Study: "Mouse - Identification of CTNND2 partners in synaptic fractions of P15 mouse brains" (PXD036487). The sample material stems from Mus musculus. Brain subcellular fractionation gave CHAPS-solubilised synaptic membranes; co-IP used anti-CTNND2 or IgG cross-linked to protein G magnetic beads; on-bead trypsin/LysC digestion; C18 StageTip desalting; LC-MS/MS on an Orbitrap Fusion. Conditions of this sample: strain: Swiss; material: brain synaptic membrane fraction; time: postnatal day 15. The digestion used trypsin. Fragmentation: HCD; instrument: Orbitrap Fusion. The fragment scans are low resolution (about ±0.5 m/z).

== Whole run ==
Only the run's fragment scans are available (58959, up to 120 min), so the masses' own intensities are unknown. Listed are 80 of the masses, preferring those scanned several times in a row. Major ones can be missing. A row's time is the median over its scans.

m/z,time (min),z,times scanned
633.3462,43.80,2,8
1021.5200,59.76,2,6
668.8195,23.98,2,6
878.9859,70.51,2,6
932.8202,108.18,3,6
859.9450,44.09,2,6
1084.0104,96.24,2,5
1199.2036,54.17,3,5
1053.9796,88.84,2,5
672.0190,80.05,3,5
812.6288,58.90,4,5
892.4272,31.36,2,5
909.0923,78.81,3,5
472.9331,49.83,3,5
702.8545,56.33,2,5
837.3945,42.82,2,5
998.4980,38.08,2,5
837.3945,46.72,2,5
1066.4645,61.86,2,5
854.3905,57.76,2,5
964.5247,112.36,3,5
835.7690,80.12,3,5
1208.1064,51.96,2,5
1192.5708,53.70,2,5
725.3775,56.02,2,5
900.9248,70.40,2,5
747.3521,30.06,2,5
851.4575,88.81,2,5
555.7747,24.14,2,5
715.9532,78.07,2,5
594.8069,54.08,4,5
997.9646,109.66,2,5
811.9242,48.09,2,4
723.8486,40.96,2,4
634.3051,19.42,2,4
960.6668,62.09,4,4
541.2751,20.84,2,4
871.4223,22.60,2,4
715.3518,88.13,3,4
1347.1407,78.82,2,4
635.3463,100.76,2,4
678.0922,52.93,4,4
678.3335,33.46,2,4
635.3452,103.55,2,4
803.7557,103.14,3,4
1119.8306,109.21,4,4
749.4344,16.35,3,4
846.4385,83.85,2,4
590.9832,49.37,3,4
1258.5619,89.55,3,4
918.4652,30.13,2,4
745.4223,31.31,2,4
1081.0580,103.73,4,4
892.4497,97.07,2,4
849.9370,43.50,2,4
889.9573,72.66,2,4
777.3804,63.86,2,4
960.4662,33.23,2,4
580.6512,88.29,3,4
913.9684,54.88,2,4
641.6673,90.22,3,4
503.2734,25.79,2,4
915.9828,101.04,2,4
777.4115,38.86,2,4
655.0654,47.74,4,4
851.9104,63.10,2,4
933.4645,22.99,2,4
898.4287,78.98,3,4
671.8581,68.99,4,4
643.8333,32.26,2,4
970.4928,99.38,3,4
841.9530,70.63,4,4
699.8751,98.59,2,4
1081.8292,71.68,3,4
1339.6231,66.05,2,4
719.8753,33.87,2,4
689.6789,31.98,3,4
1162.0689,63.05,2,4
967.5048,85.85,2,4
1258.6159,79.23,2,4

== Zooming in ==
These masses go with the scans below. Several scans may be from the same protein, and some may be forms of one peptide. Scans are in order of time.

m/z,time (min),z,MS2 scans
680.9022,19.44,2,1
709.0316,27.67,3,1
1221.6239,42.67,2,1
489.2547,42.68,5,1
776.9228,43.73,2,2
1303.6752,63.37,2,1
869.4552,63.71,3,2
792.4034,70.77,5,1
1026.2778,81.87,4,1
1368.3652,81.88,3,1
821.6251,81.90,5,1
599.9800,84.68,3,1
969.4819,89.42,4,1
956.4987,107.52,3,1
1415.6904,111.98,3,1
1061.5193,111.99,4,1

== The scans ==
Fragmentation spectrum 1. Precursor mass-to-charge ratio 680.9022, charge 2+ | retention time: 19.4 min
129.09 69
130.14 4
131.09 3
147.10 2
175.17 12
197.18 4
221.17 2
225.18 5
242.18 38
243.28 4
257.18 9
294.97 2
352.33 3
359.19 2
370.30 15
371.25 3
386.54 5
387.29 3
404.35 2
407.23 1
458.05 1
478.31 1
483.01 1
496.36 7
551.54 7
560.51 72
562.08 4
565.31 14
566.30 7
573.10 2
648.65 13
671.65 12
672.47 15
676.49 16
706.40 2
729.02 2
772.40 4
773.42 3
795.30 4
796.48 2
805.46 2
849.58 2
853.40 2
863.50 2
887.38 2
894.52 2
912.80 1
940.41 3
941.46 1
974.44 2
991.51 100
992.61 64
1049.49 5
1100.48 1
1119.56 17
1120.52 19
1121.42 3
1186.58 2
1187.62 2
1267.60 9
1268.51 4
Proposed sequence: LKKPVDFETKR
Match confidence: 0.98
From: Cadherin-11 (Cdh11, P55288)
Matched peaks: {"175.17": "y1", "225.18": "b2-NH3", "242.18": "b2", "352.33": "b3-H2O", "370.30": "b3", "371.25": "b3 iso1", "387.29": "y3-NH3", "404.35": "y3", "496.36": "y8²⁺", "560.51": "y9²⁺", "671.65": "p-H2O²⁺", "795.30": "y6", "796.48": "y6 iso1", "894.52": "y7", "940.41": "b8-NH3", "941.46": "b8-NH3 iso1", "991.51": "y8", "992.61": "y8 iso1", "1119.56": "y9", "1186.58": "b10"}

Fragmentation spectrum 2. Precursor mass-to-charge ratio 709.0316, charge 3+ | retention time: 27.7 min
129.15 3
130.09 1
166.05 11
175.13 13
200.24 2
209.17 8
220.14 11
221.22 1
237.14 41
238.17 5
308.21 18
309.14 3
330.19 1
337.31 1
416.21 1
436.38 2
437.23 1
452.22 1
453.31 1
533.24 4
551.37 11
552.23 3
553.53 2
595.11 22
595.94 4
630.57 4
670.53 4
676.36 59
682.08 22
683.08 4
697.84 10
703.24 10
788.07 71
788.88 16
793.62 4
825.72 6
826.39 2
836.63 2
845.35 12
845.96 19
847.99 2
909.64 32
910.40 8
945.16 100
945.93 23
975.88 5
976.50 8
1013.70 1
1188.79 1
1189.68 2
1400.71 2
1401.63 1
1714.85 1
Proposed sequence: VHAKDPDAANSPIRYSIDR
Match confidence: 0.99
From: Cadherin-11 (Cdh11, P55288)
Matched peaks: {"175.13": "y1", "209.17": "a2", "220.14": "b2-NH3", "237.14": "b2", "308.21": "b3", "436.38": "b4", "533.24": "b5-H2O", "551.37": "b5", "552.23": "b5 iso1", "676.36": "y18³⁺", "682.08": "y12²⁺", "703.24": "p-H2O³⁺", "788.07": "y14²⁺", "845.35": "y15²⁺", "909.64": "y16²⁺", "945.16": "y17²⁺", "975.88": "b18²⁺"}

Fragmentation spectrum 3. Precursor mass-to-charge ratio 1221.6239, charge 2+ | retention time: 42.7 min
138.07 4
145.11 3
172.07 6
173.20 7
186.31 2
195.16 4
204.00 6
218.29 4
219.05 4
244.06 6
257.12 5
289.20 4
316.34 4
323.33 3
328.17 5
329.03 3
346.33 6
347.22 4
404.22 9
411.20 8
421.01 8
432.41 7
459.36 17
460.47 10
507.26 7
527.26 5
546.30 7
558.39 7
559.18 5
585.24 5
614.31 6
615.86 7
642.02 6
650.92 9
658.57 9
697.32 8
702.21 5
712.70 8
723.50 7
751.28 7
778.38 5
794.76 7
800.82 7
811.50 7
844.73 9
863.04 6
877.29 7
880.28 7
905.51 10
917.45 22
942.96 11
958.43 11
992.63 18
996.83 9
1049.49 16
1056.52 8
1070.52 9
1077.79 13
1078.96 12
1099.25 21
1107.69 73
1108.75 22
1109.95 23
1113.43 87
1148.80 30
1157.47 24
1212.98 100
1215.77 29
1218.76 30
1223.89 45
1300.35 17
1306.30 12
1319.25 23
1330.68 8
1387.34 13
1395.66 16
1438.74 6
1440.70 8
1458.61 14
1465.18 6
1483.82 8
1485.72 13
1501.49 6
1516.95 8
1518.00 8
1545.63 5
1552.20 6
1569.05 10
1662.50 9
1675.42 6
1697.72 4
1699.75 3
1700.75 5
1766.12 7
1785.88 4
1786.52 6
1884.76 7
Proposed sequence: TALPNMDREAKEEYHVVIQAK
Match confidence: 0.99
From: Cadherin-11 (Cdh11, P55288)
Matched peaks: {"145.11": "a2", "173.20": "b2", "218.29": "y2", "328.17": "y3-H2O", "346.33": "y3", "459.36": "y4", "558.39": "y5", "794.76": "y7", "942.96": "b16²⁺", "992.63": "b17²⁺", "1113.43": "b19²⁺", "1148.80": "b20²⁺", "1212.98": "p-H2O²⁺", "1215.77": "y10", "1485.72": "b13", "1785.88": "b15", "1884.76": "b16"}

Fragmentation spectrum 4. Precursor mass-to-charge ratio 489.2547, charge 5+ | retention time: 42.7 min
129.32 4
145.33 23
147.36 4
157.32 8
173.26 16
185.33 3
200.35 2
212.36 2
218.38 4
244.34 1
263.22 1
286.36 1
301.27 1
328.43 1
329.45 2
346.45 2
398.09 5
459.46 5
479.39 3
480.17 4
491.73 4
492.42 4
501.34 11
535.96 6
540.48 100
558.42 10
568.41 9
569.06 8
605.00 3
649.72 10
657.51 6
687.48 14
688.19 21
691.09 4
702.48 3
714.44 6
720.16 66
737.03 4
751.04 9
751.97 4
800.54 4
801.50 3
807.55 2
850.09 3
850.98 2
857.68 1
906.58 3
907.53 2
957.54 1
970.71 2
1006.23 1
Same neutral mass as scan 3, at another charge and at about the same time. Recurring here: scan 3's b2, y2, y4 and y5.
Proposed sequence: TALPNMDREAKEEYHVVIQAK
Match confidence: 0.99
From: Cadherin-11 (Cdh11, P55288)
Matched peaks: {"129.32": "y1-H2O", "145.33": "a2", "147.36": "y1", "173.26": "b2", "218.38": "y2", "398.09": "y7²⁺", "459.46": "y4", "540.48": "y5-H2O", "558.42": "y5", "649.72": "y16³⁺", "657.51": "y6", "687.48": "y17³⁺", "720.16": "y18³⁺"}

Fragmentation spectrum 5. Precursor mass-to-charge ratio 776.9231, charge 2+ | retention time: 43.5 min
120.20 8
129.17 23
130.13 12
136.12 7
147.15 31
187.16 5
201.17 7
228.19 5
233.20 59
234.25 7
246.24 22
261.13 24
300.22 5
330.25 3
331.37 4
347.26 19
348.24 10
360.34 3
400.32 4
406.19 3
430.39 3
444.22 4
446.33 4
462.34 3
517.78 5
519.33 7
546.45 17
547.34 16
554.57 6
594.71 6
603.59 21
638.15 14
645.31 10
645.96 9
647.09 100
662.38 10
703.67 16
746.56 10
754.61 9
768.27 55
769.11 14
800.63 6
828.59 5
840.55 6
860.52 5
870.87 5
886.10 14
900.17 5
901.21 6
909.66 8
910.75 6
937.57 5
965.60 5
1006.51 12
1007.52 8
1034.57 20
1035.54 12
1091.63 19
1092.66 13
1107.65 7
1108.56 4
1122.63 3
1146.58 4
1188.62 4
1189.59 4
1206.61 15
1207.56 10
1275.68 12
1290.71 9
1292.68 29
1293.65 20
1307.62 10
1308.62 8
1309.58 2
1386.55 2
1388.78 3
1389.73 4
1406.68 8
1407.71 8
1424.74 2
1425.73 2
Proposed sequence: FISNGPFKDTVTVK
Match confidence: 0.99
From: Cadherin-11 (Cdh11, P55288)
Matched peaks: {"129.17": "y1-H2O", "147.15": "y1", "228.19": "y2-H2O", "233.20": "a2", "246.24": "y2", "261.13": "b2", "347.26": "y3", "348.24": "b3", "444.22": "b4-H2O", "446.33": "y4", "462.34": "b4", "517.78": "y9²⁺", "519.33": "b5", "546.45": "y10²⁺", "547.34": "y5", "603.59": "y11²⁺", "645.31": "y6-NH3", "647.09": "y12²⁺", "662.38": "y6", "703.67": "y13²⁺", "768.27": "p-H2O²⁺", "937.57": "y8", "1006.51": "b9", "1007.52": "b9 iso1", "1034.57": "y9", "1035.54": "y9 iso1", "1091.63": "y10", "1092.66": "y10 iso1", "1107.65": "b10", "1108.56": "b10 iso1", "1206.61": "b11", "1207.56": "b11 iso1", "1275.68": "y12-NH3", "1290.71": "b12-NH3", "1292.68": "y12", "1293.65": "y12 iso1", "1307.62": "b12", "1308.62": "b12 iso1", "1389.73": "b13-NH3", "1406.68": "b13", "1407.71": "b13 iso1"}

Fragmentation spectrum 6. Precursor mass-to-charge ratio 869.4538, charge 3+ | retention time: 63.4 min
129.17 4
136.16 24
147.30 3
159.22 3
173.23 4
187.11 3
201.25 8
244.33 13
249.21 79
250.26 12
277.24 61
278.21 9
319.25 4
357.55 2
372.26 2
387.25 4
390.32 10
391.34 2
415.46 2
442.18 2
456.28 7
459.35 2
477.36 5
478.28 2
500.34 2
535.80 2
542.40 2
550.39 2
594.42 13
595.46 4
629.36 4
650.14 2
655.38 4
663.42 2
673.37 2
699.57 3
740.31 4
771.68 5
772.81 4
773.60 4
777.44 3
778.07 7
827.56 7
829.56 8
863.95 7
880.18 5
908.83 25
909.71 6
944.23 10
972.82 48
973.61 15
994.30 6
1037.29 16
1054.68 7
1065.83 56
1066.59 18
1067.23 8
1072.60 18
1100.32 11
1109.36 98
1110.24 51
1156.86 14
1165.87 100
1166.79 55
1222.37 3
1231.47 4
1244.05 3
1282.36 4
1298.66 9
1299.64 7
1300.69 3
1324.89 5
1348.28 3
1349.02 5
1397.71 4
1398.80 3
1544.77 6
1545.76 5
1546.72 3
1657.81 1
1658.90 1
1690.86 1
Proposed sequence: YILSGEGAGTIFVIDDKSGNIHATK
Match confidence: 0.99
From: Cadherin-11 (Cdh11, P55288)
Matched peaks: {"129.17": "y1-H2O", "136.16": "Imm-Y", "147.30": "y1", "249.21": "a2", "277.24": "b2", "319.25": "y3", "372.26": "b3-H2O", "390.32": "b3", "391.34": "b3 iso1", "456.28": "y4", "459.35": "b4-H2O", "477.36": "b4", "650.14": "y12²⁺", "663.42": "b6", "699.57": "y13²⁺", "827.56": "y8", "829.56": "y15²⁺", "880.18": "y16²⁺", "908.83": "y17²⁺", "944.23": "y18²⁺", "972.82": "y19²⁺", "1037.29": "y20²⁺", "1065.83": "y21²⁺", "1067.23": "b21-H2O²⁺", "1100.32": "y22-H2O²⁺", "1109.36": "y22²⁺", "1156.86": "y23-H2O²⁺", "1165.87": "y23²⁺", "1298.66": "y12", "1299.64": "y12 iso1", "1397.71": "y13", "1398.80": "y13 iso1", "1544.77": "y14", "1545.76": "y14 iso1", "1657.81": "y15", "1658.90": "y15 iso1"}

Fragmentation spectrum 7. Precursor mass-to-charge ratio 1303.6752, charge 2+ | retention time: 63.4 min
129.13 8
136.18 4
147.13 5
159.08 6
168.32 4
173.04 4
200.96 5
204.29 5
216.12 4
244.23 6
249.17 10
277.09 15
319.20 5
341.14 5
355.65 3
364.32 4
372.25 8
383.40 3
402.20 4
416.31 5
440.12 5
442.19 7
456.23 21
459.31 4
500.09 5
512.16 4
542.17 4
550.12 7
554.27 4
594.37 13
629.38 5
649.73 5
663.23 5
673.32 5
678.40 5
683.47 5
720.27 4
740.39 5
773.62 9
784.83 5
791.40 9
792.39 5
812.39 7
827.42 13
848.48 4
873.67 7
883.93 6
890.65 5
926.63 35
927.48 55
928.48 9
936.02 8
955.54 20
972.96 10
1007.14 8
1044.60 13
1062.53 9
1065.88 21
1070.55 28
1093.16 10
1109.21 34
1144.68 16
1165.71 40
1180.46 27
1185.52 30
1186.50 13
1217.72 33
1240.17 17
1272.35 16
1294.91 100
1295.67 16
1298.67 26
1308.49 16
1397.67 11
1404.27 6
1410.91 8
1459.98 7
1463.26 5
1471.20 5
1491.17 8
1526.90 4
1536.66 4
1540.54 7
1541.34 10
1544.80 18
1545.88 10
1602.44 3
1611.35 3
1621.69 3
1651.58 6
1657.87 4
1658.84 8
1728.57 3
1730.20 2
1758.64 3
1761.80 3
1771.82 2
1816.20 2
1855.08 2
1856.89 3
Same neutral mass as scan 6, in a different charge state and at about the same time. Shared peaks include scan 6's y12, y13, y14, y15, y19²⁺, y21²⁺, y22²⁺ and y23²⁺.
Proposed sequence: YILSGEGAGTIFVIDDKSGNIHATK
Match confidence: 0.99
From: Cadherin-11 (Cdh11, P55288)
Matched peaks: {"129.13": "y1-H2O", "147.13": "y1", "249.17": "a2", "277.09": "b2", "319.20": "y3", "372.25": "b3-H2O", "456.23": "y4", "459.31": "b4-H2O", "663.23": "b6", "683.47": "y6", "720.27": "b7", "740.39": "y7", "791.40": "b8", "792.39": "b8 iso1", "827.42": "y8", "848.48": "b9", "955.54": "y9", "972.96": "y19²⁺", "1044.60": "b11-H2O", "1062.53": "b11", "1065.88": "y21²⁺", "1070.55": "y10", "1109.21": "y22²⁺", "1144.68": "b22²⁺", "1165.71": "y23²⁺", "1185.52": "y11", "1186.50": "y11 iso1", "1294.91": "p-H2O²⁺", "1298.67": "y12", "1397.67": "y13", "1526.90": "y14-H2O", "1536.66": "b15", "1544.80": "y14", "1545.88": "y14 iso1", "1657.87": "y15", "1761.80": "b17-H2O"}

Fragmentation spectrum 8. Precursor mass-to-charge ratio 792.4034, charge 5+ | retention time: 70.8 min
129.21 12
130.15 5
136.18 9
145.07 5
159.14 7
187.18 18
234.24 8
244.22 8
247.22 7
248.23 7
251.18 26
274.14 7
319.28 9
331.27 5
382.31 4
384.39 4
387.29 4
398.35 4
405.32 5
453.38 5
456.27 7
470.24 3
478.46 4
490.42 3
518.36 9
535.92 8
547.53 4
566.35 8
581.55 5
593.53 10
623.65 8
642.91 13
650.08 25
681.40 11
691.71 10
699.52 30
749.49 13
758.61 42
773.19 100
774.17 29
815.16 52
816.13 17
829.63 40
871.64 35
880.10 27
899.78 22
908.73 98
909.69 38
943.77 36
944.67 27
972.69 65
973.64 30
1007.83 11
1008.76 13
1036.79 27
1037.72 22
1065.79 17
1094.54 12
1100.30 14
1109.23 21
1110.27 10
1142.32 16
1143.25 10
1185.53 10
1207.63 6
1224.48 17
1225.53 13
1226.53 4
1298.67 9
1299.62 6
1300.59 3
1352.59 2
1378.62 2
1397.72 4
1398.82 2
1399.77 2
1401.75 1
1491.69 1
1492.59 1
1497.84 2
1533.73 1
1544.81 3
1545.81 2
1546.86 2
Relative to scan 6, the neutral mass is about 1351.64 Da heavier. Shared peaks include that scan's y13²⁺, y14, y15²⁺, y16²⁺, y17²⁺, y19²⁺, y21²⁺ and y22²⁺.
Proposed sequence: LHSDIDSGDGNIKYILSGEGAGTIFVIDDKSGNIHATK
Match confidence: 0.99
From: Cadherin-11 (Cdh11, P55288)
Matched peaks: {"129.21": "y1-H2O", "136.18": "Imm-Y", "248.23": "y2", "251.18": "b2", "319.28": "y3", "453.38": "b4", "456.27": "y4", "478.46": "y9²⁺", "535.92": "y10²⁺", "566.35": "b5", "593.53": "y11²⁺", "650.08": "y12²⁺", "681.40": "b6", "691.71": "b20³⁺ or y20³⁺", "699.52": "y13²⁺", "758.61": "b14²⁺", "773.19": "y14²⁺", "815.16": "b15²⁺ or y24³⁺", "829.63": "y15²⁺", "871.64": "b16²⁺", "880.10": "y16²⁺", "908.73": "y17²⁺", "943.77": "b18²⁺", "972.69": "y19²⁺", "1007.83": "b19²⁺", "1036.79": "b20²⁺", "1065.79": "y21²⁺", "1094.54": "b11-NH3", "1100.30": "y22-H2O²⁺ or b22²⁺", "1109.23": "y22²⁺", "1142.32": "b23-H2O²⁺", "1185.53": "y11", "1224.48": "b12", "1225.53": "b12 iso1", "1298.67": "y12", "1299.62": "y12 iso1", "1352.59": "b13", "1397.72": "y13", "1398.82": "y13 iso1", "1544.81": "y14", "1545.81": "y14 iso1"}

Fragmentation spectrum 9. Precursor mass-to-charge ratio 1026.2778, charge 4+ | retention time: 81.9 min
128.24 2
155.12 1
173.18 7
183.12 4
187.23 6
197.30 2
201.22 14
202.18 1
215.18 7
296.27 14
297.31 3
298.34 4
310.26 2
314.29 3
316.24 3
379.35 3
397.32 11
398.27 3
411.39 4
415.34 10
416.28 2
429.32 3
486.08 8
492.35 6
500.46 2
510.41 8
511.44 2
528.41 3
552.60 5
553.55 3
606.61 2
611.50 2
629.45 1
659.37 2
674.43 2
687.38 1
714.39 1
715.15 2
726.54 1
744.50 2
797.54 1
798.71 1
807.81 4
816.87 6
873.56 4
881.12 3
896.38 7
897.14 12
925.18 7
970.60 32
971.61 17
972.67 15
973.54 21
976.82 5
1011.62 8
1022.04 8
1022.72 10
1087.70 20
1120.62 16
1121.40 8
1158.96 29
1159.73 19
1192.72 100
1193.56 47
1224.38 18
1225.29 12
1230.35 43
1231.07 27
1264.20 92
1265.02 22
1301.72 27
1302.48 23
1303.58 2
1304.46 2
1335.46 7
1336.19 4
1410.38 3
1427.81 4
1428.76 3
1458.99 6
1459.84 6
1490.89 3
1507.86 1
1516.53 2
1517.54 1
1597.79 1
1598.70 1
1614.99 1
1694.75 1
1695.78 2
Proposed sequence: VTITLTDVNDNPPKFPQSVYQMSVSEAAVPGEEVGRVK
Match confidence: 0.99
From: Cadherin-11 (Cdh11, P55288)
Matched peaks: {"173.18": "a2", "183.12": "b2-H2O", "201.22": "b2", "296.27": "b3-H2O", "314.29": "b3", "397.32": "b4-H2O", "398.27": "b4-H2O iso1", "415.34": "b4", "416.28": "b4 iso1", "486.08": "y9²⁺", "500.46": "a5", "510.41": "b5-H2O", "511.44": "b5-H2O iso1", "528.41": "b5", "611.50": "b6-H2O", "629.45": "b6", "744.50": "b7", "873.56": "y8", "970.60": "y9", "971.61": "y9 iso1", "1022.04": "p-H2O⁴⁺", "1087.70": "y30³⁺", "1120.62": "y31³⁺", "1158.96": "y32³⁺", "1192.72": "y33³⁺", "1224.38": "y23²⁺", "1230.35": "y34³⁺", "1301.72": "y36³⁺", "1410.38": "y26²⁺", "1427.81": "y14", "1428.76": "y14 iso1", "1458.99": "y27²⁺", "1490.89": "b14-H2O"}

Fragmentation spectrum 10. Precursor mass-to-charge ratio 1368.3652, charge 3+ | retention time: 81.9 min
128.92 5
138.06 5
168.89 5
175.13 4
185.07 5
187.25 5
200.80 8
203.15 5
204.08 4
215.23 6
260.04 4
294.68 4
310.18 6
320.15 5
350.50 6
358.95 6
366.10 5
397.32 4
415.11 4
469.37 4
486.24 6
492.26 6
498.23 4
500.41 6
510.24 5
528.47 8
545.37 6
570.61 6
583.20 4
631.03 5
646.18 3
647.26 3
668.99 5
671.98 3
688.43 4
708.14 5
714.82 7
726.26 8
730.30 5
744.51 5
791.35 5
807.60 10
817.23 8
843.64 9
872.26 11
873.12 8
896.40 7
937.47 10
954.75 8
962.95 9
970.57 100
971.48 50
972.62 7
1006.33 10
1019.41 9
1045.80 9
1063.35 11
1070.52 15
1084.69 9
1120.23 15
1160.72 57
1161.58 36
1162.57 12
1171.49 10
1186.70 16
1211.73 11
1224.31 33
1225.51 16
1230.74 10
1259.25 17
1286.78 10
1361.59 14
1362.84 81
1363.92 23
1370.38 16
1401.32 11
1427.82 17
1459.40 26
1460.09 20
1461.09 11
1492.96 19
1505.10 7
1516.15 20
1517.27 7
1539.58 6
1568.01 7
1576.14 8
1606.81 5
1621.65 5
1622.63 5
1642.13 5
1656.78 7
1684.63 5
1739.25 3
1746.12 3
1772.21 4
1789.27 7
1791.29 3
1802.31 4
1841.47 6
Proposed sequence: VTITLTDVNDNPPKFPQSVYQMSVSEAAVPGEEVGRVK via the M+1 peak
Match confidence: 0.75
Other possibilities: VTITLTDVNDNPPKFPQSVYQ(+0.98)MSVSEAAVPGEEVGRVK (confidence 0.10)
The extra dalton could be deamidation or an isotope peak.
From: Cadherin-11 (Cdh11, P55288)
Matched peaks, taking the likeliest candidate: {"397.32": "b4-H2O", "415.11": "b4", "500.41": "a5", "528.47": "b5", "744.51": "b7", "807.60": "y16²⁺", "843.64": "b8", "937.47": "y18²⁺", "970.57": "y9", "971.48": "y9 iso1", "1120.23": "y31³⁺", "1186.70": "b11", "1211.73": "y12", "1224.31": "y23²⁺", "1286.78": "b36³⁺", "1361.59": "y25²⁺", "1401.32": "y26-H2O²⁺", "1427.82": "y14", "1516.15": "y28²⁺"}

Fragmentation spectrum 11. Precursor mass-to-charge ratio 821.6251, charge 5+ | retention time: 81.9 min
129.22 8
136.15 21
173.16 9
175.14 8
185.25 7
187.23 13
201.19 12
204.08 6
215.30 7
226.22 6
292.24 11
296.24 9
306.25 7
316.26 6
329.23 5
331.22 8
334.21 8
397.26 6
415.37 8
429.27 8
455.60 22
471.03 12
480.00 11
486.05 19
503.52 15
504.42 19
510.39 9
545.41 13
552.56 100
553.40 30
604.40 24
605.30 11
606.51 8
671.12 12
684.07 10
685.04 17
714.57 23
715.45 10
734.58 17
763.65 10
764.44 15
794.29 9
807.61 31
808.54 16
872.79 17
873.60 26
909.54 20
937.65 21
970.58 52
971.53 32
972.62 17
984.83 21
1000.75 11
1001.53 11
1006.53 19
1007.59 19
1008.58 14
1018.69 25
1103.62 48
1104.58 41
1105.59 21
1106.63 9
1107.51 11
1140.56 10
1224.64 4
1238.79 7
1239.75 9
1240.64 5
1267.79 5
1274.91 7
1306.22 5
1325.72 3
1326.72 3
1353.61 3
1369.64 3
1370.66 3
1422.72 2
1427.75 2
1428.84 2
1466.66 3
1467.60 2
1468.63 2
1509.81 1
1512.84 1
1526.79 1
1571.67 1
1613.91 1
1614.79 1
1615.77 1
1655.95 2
Proposed sequence: VTITLTDVNDNPPKFPQSVYQMSVSEAAVPGEEVGRVK via the M+2 peak
Match confidence: 0.80
From: Cadherin-11 (Cdh11, P55288), if the peptide is right
Matched peaks: {"129.22": "y1-H2O", "136.15": "Imm-Y", "173.16": "a2", "201.19": "b2", "296.24": "b3-H2O", "397.26": "b4-H2O", "415.37": "b4", "486.05": "y9²⁺", "510.39": "b5-H2O", "671.12": "y13²⁺", "714.57": "y14²⁺", "807.61": "y16²⁺", "873.60": "y8", "970.58": "y9", "971.53": "y9 iso1", "984.83": "b18²⁺", "1018.69": "y19²⁺", "1140.56": "y11", "1427.75": "y14", "1526.79": "y15", "1613.91": "y16", "1614.79": "y16 iso1", "1655.95": "b15"}

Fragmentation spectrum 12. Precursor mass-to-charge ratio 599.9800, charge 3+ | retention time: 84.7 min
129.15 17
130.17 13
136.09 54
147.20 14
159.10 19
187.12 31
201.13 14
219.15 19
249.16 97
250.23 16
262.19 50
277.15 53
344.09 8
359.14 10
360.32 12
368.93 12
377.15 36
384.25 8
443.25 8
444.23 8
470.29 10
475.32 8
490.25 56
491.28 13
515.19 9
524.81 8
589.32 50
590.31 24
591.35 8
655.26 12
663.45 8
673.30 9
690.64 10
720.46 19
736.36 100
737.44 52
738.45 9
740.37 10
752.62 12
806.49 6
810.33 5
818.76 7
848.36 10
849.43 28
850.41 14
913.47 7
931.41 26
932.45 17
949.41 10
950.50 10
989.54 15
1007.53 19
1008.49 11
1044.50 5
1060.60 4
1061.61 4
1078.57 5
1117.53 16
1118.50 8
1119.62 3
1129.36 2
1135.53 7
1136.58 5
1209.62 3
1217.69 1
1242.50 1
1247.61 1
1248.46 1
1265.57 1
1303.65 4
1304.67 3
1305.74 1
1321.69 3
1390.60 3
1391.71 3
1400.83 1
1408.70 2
Compared with scan 7, this peptide measures about 808.42 Da lighter. Shared peaks include scan 7's b2, b6, b7, b9 and y1. Shifted by that mass: scan 7's y10 to 262.19 (y2 here), y11 to 377.15 (y3 here), y12 to 490.25 (y4 here), y13 to 589.32 (y5 here), y14 to 736.36 (y6 here).
Proposed sequence: YILSGEGAGTIFVIDDK
Match confidence: 0.99
From: Cadherin-11 (Cdh11, P55288)
Matched peaks: {"129.15": "y1-H2O", "136.09": "Imm-Y", "147.20": "y1", "249.16": "a2", "262.19": "y2", "277.15": "b2", "359.14": "y3-H2O", "368.93": "y6²⁺", "377.15": "y3", "475.32": "b10²⁺", "490.25": "y4", "491.28": "y4 iso1", "589.32": "y5", "590.31": "y5 iso1", "655.26": "b13²⁺", "663.45": "b6", "720.46": "b7", "736.36": "y6", "737.44": "y6 iso1", "752.62": "y15-H2O²⁺", "848.36": "b9", "849.43": "y7", "850.41": "y7 iso1", "931.41": "b10-H2O", "932.45": "b10-H2O iso1", "949.41": "b10", "989.54": "y9-H2O", "1007.53": "y9", "1008.49": "y9 iso1", "1044.50": "b11-H2O", "1060.60": "y10-H2O", "1061.61": "y10-NH3", "1078.57": "y10", "1135.53": "y11", "1136.58": "y11 iso1", "1209.62": "b12", "1303.65": "y13-H2O", "1321.69": "y13", "1390.60": "y14-H2O", "1391.71": "y14-NH3", "1408.70": "y14"}

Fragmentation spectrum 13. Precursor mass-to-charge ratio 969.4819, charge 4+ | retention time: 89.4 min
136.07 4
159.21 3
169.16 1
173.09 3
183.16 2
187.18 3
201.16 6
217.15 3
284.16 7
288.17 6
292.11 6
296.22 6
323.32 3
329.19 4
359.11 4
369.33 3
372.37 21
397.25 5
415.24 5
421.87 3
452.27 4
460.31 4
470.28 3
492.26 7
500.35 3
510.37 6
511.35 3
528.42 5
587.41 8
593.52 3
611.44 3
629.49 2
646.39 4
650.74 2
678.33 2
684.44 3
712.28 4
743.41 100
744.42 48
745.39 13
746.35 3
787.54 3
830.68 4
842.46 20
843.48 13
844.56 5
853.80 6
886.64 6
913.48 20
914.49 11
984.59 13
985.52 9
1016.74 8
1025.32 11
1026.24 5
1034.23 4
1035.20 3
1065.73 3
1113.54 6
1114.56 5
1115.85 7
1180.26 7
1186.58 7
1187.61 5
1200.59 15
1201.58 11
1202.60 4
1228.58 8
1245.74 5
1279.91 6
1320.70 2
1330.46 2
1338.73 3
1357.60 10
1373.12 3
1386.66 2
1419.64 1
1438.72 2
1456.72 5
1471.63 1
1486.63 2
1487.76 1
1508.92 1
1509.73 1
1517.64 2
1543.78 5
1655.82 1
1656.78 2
Relative to scan 9, the neutral mass is about 227.18 Da lighter. Shared peaks include scan 9's b2, b4, b5 and b6. Moved by the same mass, divided by the ion's charge: that scan's y8 to 646.39 (y6 here), y9 to 743.41 (y7 here), y9²⁺ to 372.37 (y7²⁺ here), y14 to 1200.59 (y12 here).
Proposed sequence: VTITLTDVNDNPPKFPQSVYQMSVSEAAVPGEEVGR
Match confidence: 0.99
From: Cadherin-11 (Cdh11, P55288)
Matched peaks: {"136.07": "Imm-Y", "173.09": "a2", "183.16": "b2-H2O", "201.16": "b2", "296.22": "b3-H2O", "372.37": "y7²⁺", "397.25": "b4-H2O", "415.24": "b4", "421.87": "y8²⁺", "460.31": "y4", "500.35": "a5", "510.37": "b5-H2O", "528.42": "b5", "611.44": "b6-H2O", "629.49": "b6", "646.39": "y6", "743.41": "y7", "842.46": "y8", "913.48": "y9", "914.49": "y9 iso1", "984.59": "y10 or b18²⁺", "1025.32": "b19-H2O²⁺", "1034.23": "b19²⁺", "1113.54": "y11", "1114.56": "y11 iso1", "1186.58": "b11", "1187.61": "b11 iso1", "1200.59": "y12", "1201.58": "y12 iso1", "1386.66": "y14", "1655.82": "b15"}

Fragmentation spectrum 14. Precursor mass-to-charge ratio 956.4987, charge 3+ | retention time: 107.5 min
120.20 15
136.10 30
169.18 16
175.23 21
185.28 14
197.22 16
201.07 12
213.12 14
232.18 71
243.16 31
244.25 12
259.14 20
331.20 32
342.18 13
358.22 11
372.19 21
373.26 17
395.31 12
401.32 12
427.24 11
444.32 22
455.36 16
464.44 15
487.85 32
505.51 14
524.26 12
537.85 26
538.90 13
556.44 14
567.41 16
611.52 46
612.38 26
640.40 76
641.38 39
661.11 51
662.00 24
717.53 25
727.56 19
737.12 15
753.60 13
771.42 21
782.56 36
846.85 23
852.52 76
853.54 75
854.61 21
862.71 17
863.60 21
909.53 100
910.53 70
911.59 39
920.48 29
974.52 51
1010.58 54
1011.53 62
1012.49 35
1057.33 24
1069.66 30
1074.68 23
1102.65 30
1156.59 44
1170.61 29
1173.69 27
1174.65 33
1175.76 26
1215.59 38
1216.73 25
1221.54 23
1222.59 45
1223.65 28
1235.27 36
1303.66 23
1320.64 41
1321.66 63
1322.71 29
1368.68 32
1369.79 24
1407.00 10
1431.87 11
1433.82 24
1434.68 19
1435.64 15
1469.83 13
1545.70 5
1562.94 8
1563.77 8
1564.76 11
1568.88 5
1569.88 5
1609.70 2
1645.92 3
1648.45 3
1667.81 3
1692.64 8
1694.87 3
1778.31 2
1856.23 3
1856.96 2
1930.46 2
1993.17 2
Proposed sequence: RGWVWNQFFVIEEYTGPDPVLVGR via the M+3 peak
Match confidence: 0.90
From: Cadherin-11 (Cdh11, P55288)
Matched peaks: {"120.20": "Imm-F", "136.10": "Imm-Y", "175.23": "y1", "201.07": "b3²⁺", "232.18": "y2", "331.20": "y3", "372.19": "a3", "427.24": "y4-NH3 or y8²⁺", "444.32": "y4", "455.36": "y9²⁺ or b7-H2O²⁺", "464.44": "b7²⁺", "537.85": "b8²⁺", "611.52": "b9²⁺", "640.40": "y6", "641.38": "y6 iso1", "661.11": "b10²⁺", "717.53": "b11²⁺", "771.42": "a6", "846.85": "b13²⁺", "852.52": "y8", "909.53": "y9", "910.53": "y9 iso1", "1010.58": "y10", "1074.68": "b8", "1156.59": "y11-NH3", "1173.69": "y11", "1221.54": "b9", "1303.66": "b10-NH3", "1320.64": "b10", "1431.87": "y13", "1433.82": "b11", "1434.68": "b11 iso1", "1545.70": "b12-NH3", "1562.94": "b12", "1563.77": "b12 iso1"}

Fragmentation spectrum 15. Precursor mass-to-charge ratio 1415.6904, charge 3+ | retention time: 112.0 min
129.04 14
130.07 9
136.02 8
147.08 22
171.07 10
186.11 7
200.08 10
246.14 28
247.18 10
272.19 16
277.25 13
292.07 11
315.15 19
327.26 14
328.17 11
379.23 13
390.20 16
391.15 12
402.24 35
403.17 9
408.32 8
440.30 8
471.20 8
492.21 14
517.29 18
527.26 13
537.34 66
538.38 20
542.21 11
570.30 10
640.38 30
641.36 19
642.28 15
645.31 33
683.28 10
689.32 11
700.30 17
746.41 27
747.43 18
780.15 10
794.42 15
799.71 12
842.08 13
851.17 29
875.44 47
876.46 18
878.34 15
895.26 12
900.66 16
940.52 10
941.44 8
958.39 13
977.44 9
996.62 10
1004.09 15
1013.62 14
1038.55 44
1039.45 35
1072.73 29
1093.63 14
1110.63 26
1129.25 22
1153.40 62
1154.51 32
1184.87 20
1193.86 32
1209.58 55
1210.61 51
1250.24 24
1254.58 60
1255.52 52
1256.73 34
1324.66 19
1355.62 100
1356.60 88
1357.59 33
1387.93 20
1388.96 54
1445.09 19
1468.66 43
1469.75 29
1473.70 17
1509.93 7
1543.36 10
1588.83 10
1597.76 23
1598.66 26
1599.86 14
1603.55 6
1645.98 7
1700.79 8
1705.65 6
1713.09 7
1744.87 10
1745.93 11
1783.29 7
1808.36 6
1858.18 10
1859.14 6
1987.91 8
Proposed sequence: AKDPDIGENGLVTYNIVDGDGIELFEITTDYETQDGVVK via the M+2 peak
Match confidence: 0.99
From: Cadherin-11 (Cdh11, P55288)
Matched peaks: {"129.04": "y1-H2O", "136.02": "Imm-Y", "147.08": "y1", "200.08": "b2", "246.14": "y2", "315.15": "b3", "327.26": "y3-H2O", "402.24": "y4", "403.17": "y4 iso1", "471.20": "b9²⁺", "517.29": "y5", "527.26": "b5", "640.38": "b6", "645.31": "y6", "746.41": "y7", "794.42": "b15²⁺", "851.17": "b16²⁺", "875.44": "y8", "876.46": "y8 iso1", "900.66": "b17²⁺", "940.52": "b9", "977.44": "b19-H2O²⁺", "1038.55": "y9", "1039.45": "y9 iso1", "1072.73": "b21²⁺", "1110.63": "b11", "1129.25": "b22²⁺", "1153.40": "y10", "1154.51": "y10 iso1", "1193.86": "b23²⁺", "1209.58": "b12", "1210.61": "b12 iso1", "1250.24": "b24²⁺", "1254.58": "y11", "1255.52": "y11 iso1", "1355.62": "y12", "1356.60": "y12 iso1", "1445.09": "b27²⁺", "1468.66": "y13", "1469.75": "y13 iso1", "1473.70": "b14", "1597.76": "y14", "1598.66": "y14 iso1", "1603.55": "b30²⁺", "1700.79": "b16", "1744.87": "y15", "1745.93": "y15 iso1"}

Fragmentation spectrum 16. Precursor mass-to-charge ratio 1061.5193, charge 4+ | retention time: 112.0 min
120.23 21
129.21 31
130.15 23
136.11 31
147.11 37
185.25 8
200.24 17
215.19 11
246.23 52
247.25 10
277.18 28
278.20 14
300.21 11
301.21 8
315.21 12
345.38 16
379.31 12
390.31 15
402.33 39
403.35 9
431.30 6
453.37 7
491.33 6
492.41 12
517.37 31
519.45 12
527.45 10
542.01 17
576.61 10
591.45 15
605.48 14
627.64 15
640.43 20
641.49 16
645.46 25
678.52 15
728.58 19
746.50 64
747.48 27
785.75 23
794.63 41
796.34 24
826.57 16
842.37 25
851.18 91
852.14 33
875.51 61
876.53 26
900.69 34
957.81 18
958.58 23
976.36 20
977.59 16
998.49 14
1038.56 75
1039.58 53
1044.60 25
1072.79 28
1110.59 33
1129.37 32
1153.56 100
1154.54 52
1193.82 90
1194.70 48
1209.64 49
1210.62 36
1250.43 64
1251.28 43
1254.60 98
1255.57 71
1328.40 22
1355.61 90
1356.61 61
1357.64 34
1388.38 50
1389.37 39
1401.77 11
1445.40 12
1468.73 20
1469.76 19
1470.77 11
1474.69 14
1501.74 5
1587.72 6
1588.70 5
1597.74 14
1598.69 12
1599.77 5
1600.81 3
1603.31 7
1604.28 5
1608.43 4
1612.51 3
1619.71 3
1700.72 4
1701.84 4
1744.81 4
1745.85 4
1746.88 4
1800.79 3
Proposed sequence: AKDPDIGENGLVTYNIVDGDGIELFEITTDYETQDGVVK
Match confidence: 0.99
From: Cadherin-11 (Cdh11, P55288)
Matched peaks: {"120.23": "Imm-F", "129.21": "y1-H2O", "136.11": "Imm-Y", "147.11": "y1", "200.24": "b2", "246.23": "y2", "315.21": "b3", "345.38": "y3", "402.33": "y4", "403.35": "y4 iso1", "517.37": "y5", "605.48": "b12²⁺", "640.43": "b6", "645.46": "y6", "678.52": "y12²⁺", "746.50": "y7", "747.48": "y7 iso1", "794.63": "b15²⁺", "826.57": "b8", "851.18": "b16²⁺", "875.51": "y8", "876.53": "y8 iso1", "900.69": "b17²⁺", "1038.56": "y9", "1039.58": "y9 iso1", "1072.79": "b21²⁺", "1110.59": "b11", "1129.37": "b22²⁺", "1153.56": "y10", "1154.54": "y10 iso1", "1193.82": "b23²⁺", "1209.64": "b12", "1210.62": "b12 iso1", "1250.43": "b24²⁺", "1254.60": "y11", "1255.57": "y11 iso1", "1355.61": "y12", "1356.61": "y12 iso1", "1388.38": "b26²⁺", "1468.73": "y13", "1469.76": "y13 iso1", "1587.72": "b15", "1588.70": "b15 iso1", "1597.74": "y14", "1598.69": "y14 iso1", "1603.31": "b30²⁺", "1744.81": "y15", "1745.85": "y15 iso1"}

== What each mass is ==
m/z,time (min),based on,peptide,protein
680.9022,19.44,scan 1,LKKPVDFETKR,Cdh11
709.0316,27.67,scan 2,VHAKDPDAANSPIRYSIDR,Cdh11
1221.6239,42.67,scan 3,TALPNMDREAKEEYHVVIQAK,Cdh11
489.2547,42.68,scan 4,TALPNMDREAKEEYHVVIQAK,Cdh11
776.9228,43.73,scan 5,FISNGPFKDTVTVK,Cdh11
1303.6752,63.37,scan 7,YILSGEGAGTIFVIDDKSGNIHATK,Cdh11
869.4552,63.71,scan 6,YILSGEGAGTIFVIDDKSGNIHATK,Cdh11
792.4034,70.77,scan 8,LHSDIDSGDGNIKYILSGEGAGTIFVIDDKSGNIHATK,Cdh11
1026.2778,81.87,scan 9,VTITLTDVNDNPPKFPQSVYQMSVSEAAVPGEEVGRVK,Cdh11
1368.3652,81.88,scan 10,VTITLTDVNDNPPKFPQSVYQMSVSEAAVPGEEVGRVK via the M+1 peak (uncertain),Cdh11
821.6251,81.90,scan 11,VTITLTDVNDNPPKFPQSVYQMSVSEAAVPGEEVGRVK via the M+2 peak (uncertain),"Cdh11, if the peptide is right"
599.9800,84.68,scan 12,YILSGEGAGTIFVIDDK,Cdh11
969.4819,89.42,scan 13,VTITLTDVNDNPPKFPQSVYQMSVSEAAVPGEEVGR,Cdh11
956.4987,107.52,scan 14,RGWVWNQFFVIEEYTGPDPVLVGR via the M+3 peak,Cdh11
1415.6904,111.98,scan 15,AKDPDIGENGLVTYNIVDGDGIELFEITTDYETQDGVVK via the M+2 peak,Cdh11
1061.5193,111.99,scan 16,AKDPDIGENGLVTYNIVDGDGIELFEITTDYETQDGVVK,Cdh11

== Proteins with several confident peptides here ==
- Scans 1, 2, 3, 4, 5, 6, 7, 8, 9, 10, 12, 13, 14, 15 and 16: 11 peptides of Cadherin-11 (Cdh11, P55288). These scans cover residues 53-114, 219-239, 254-341, 358-371 and 405-423 of its 796 residues. Scan 11 may belong here too.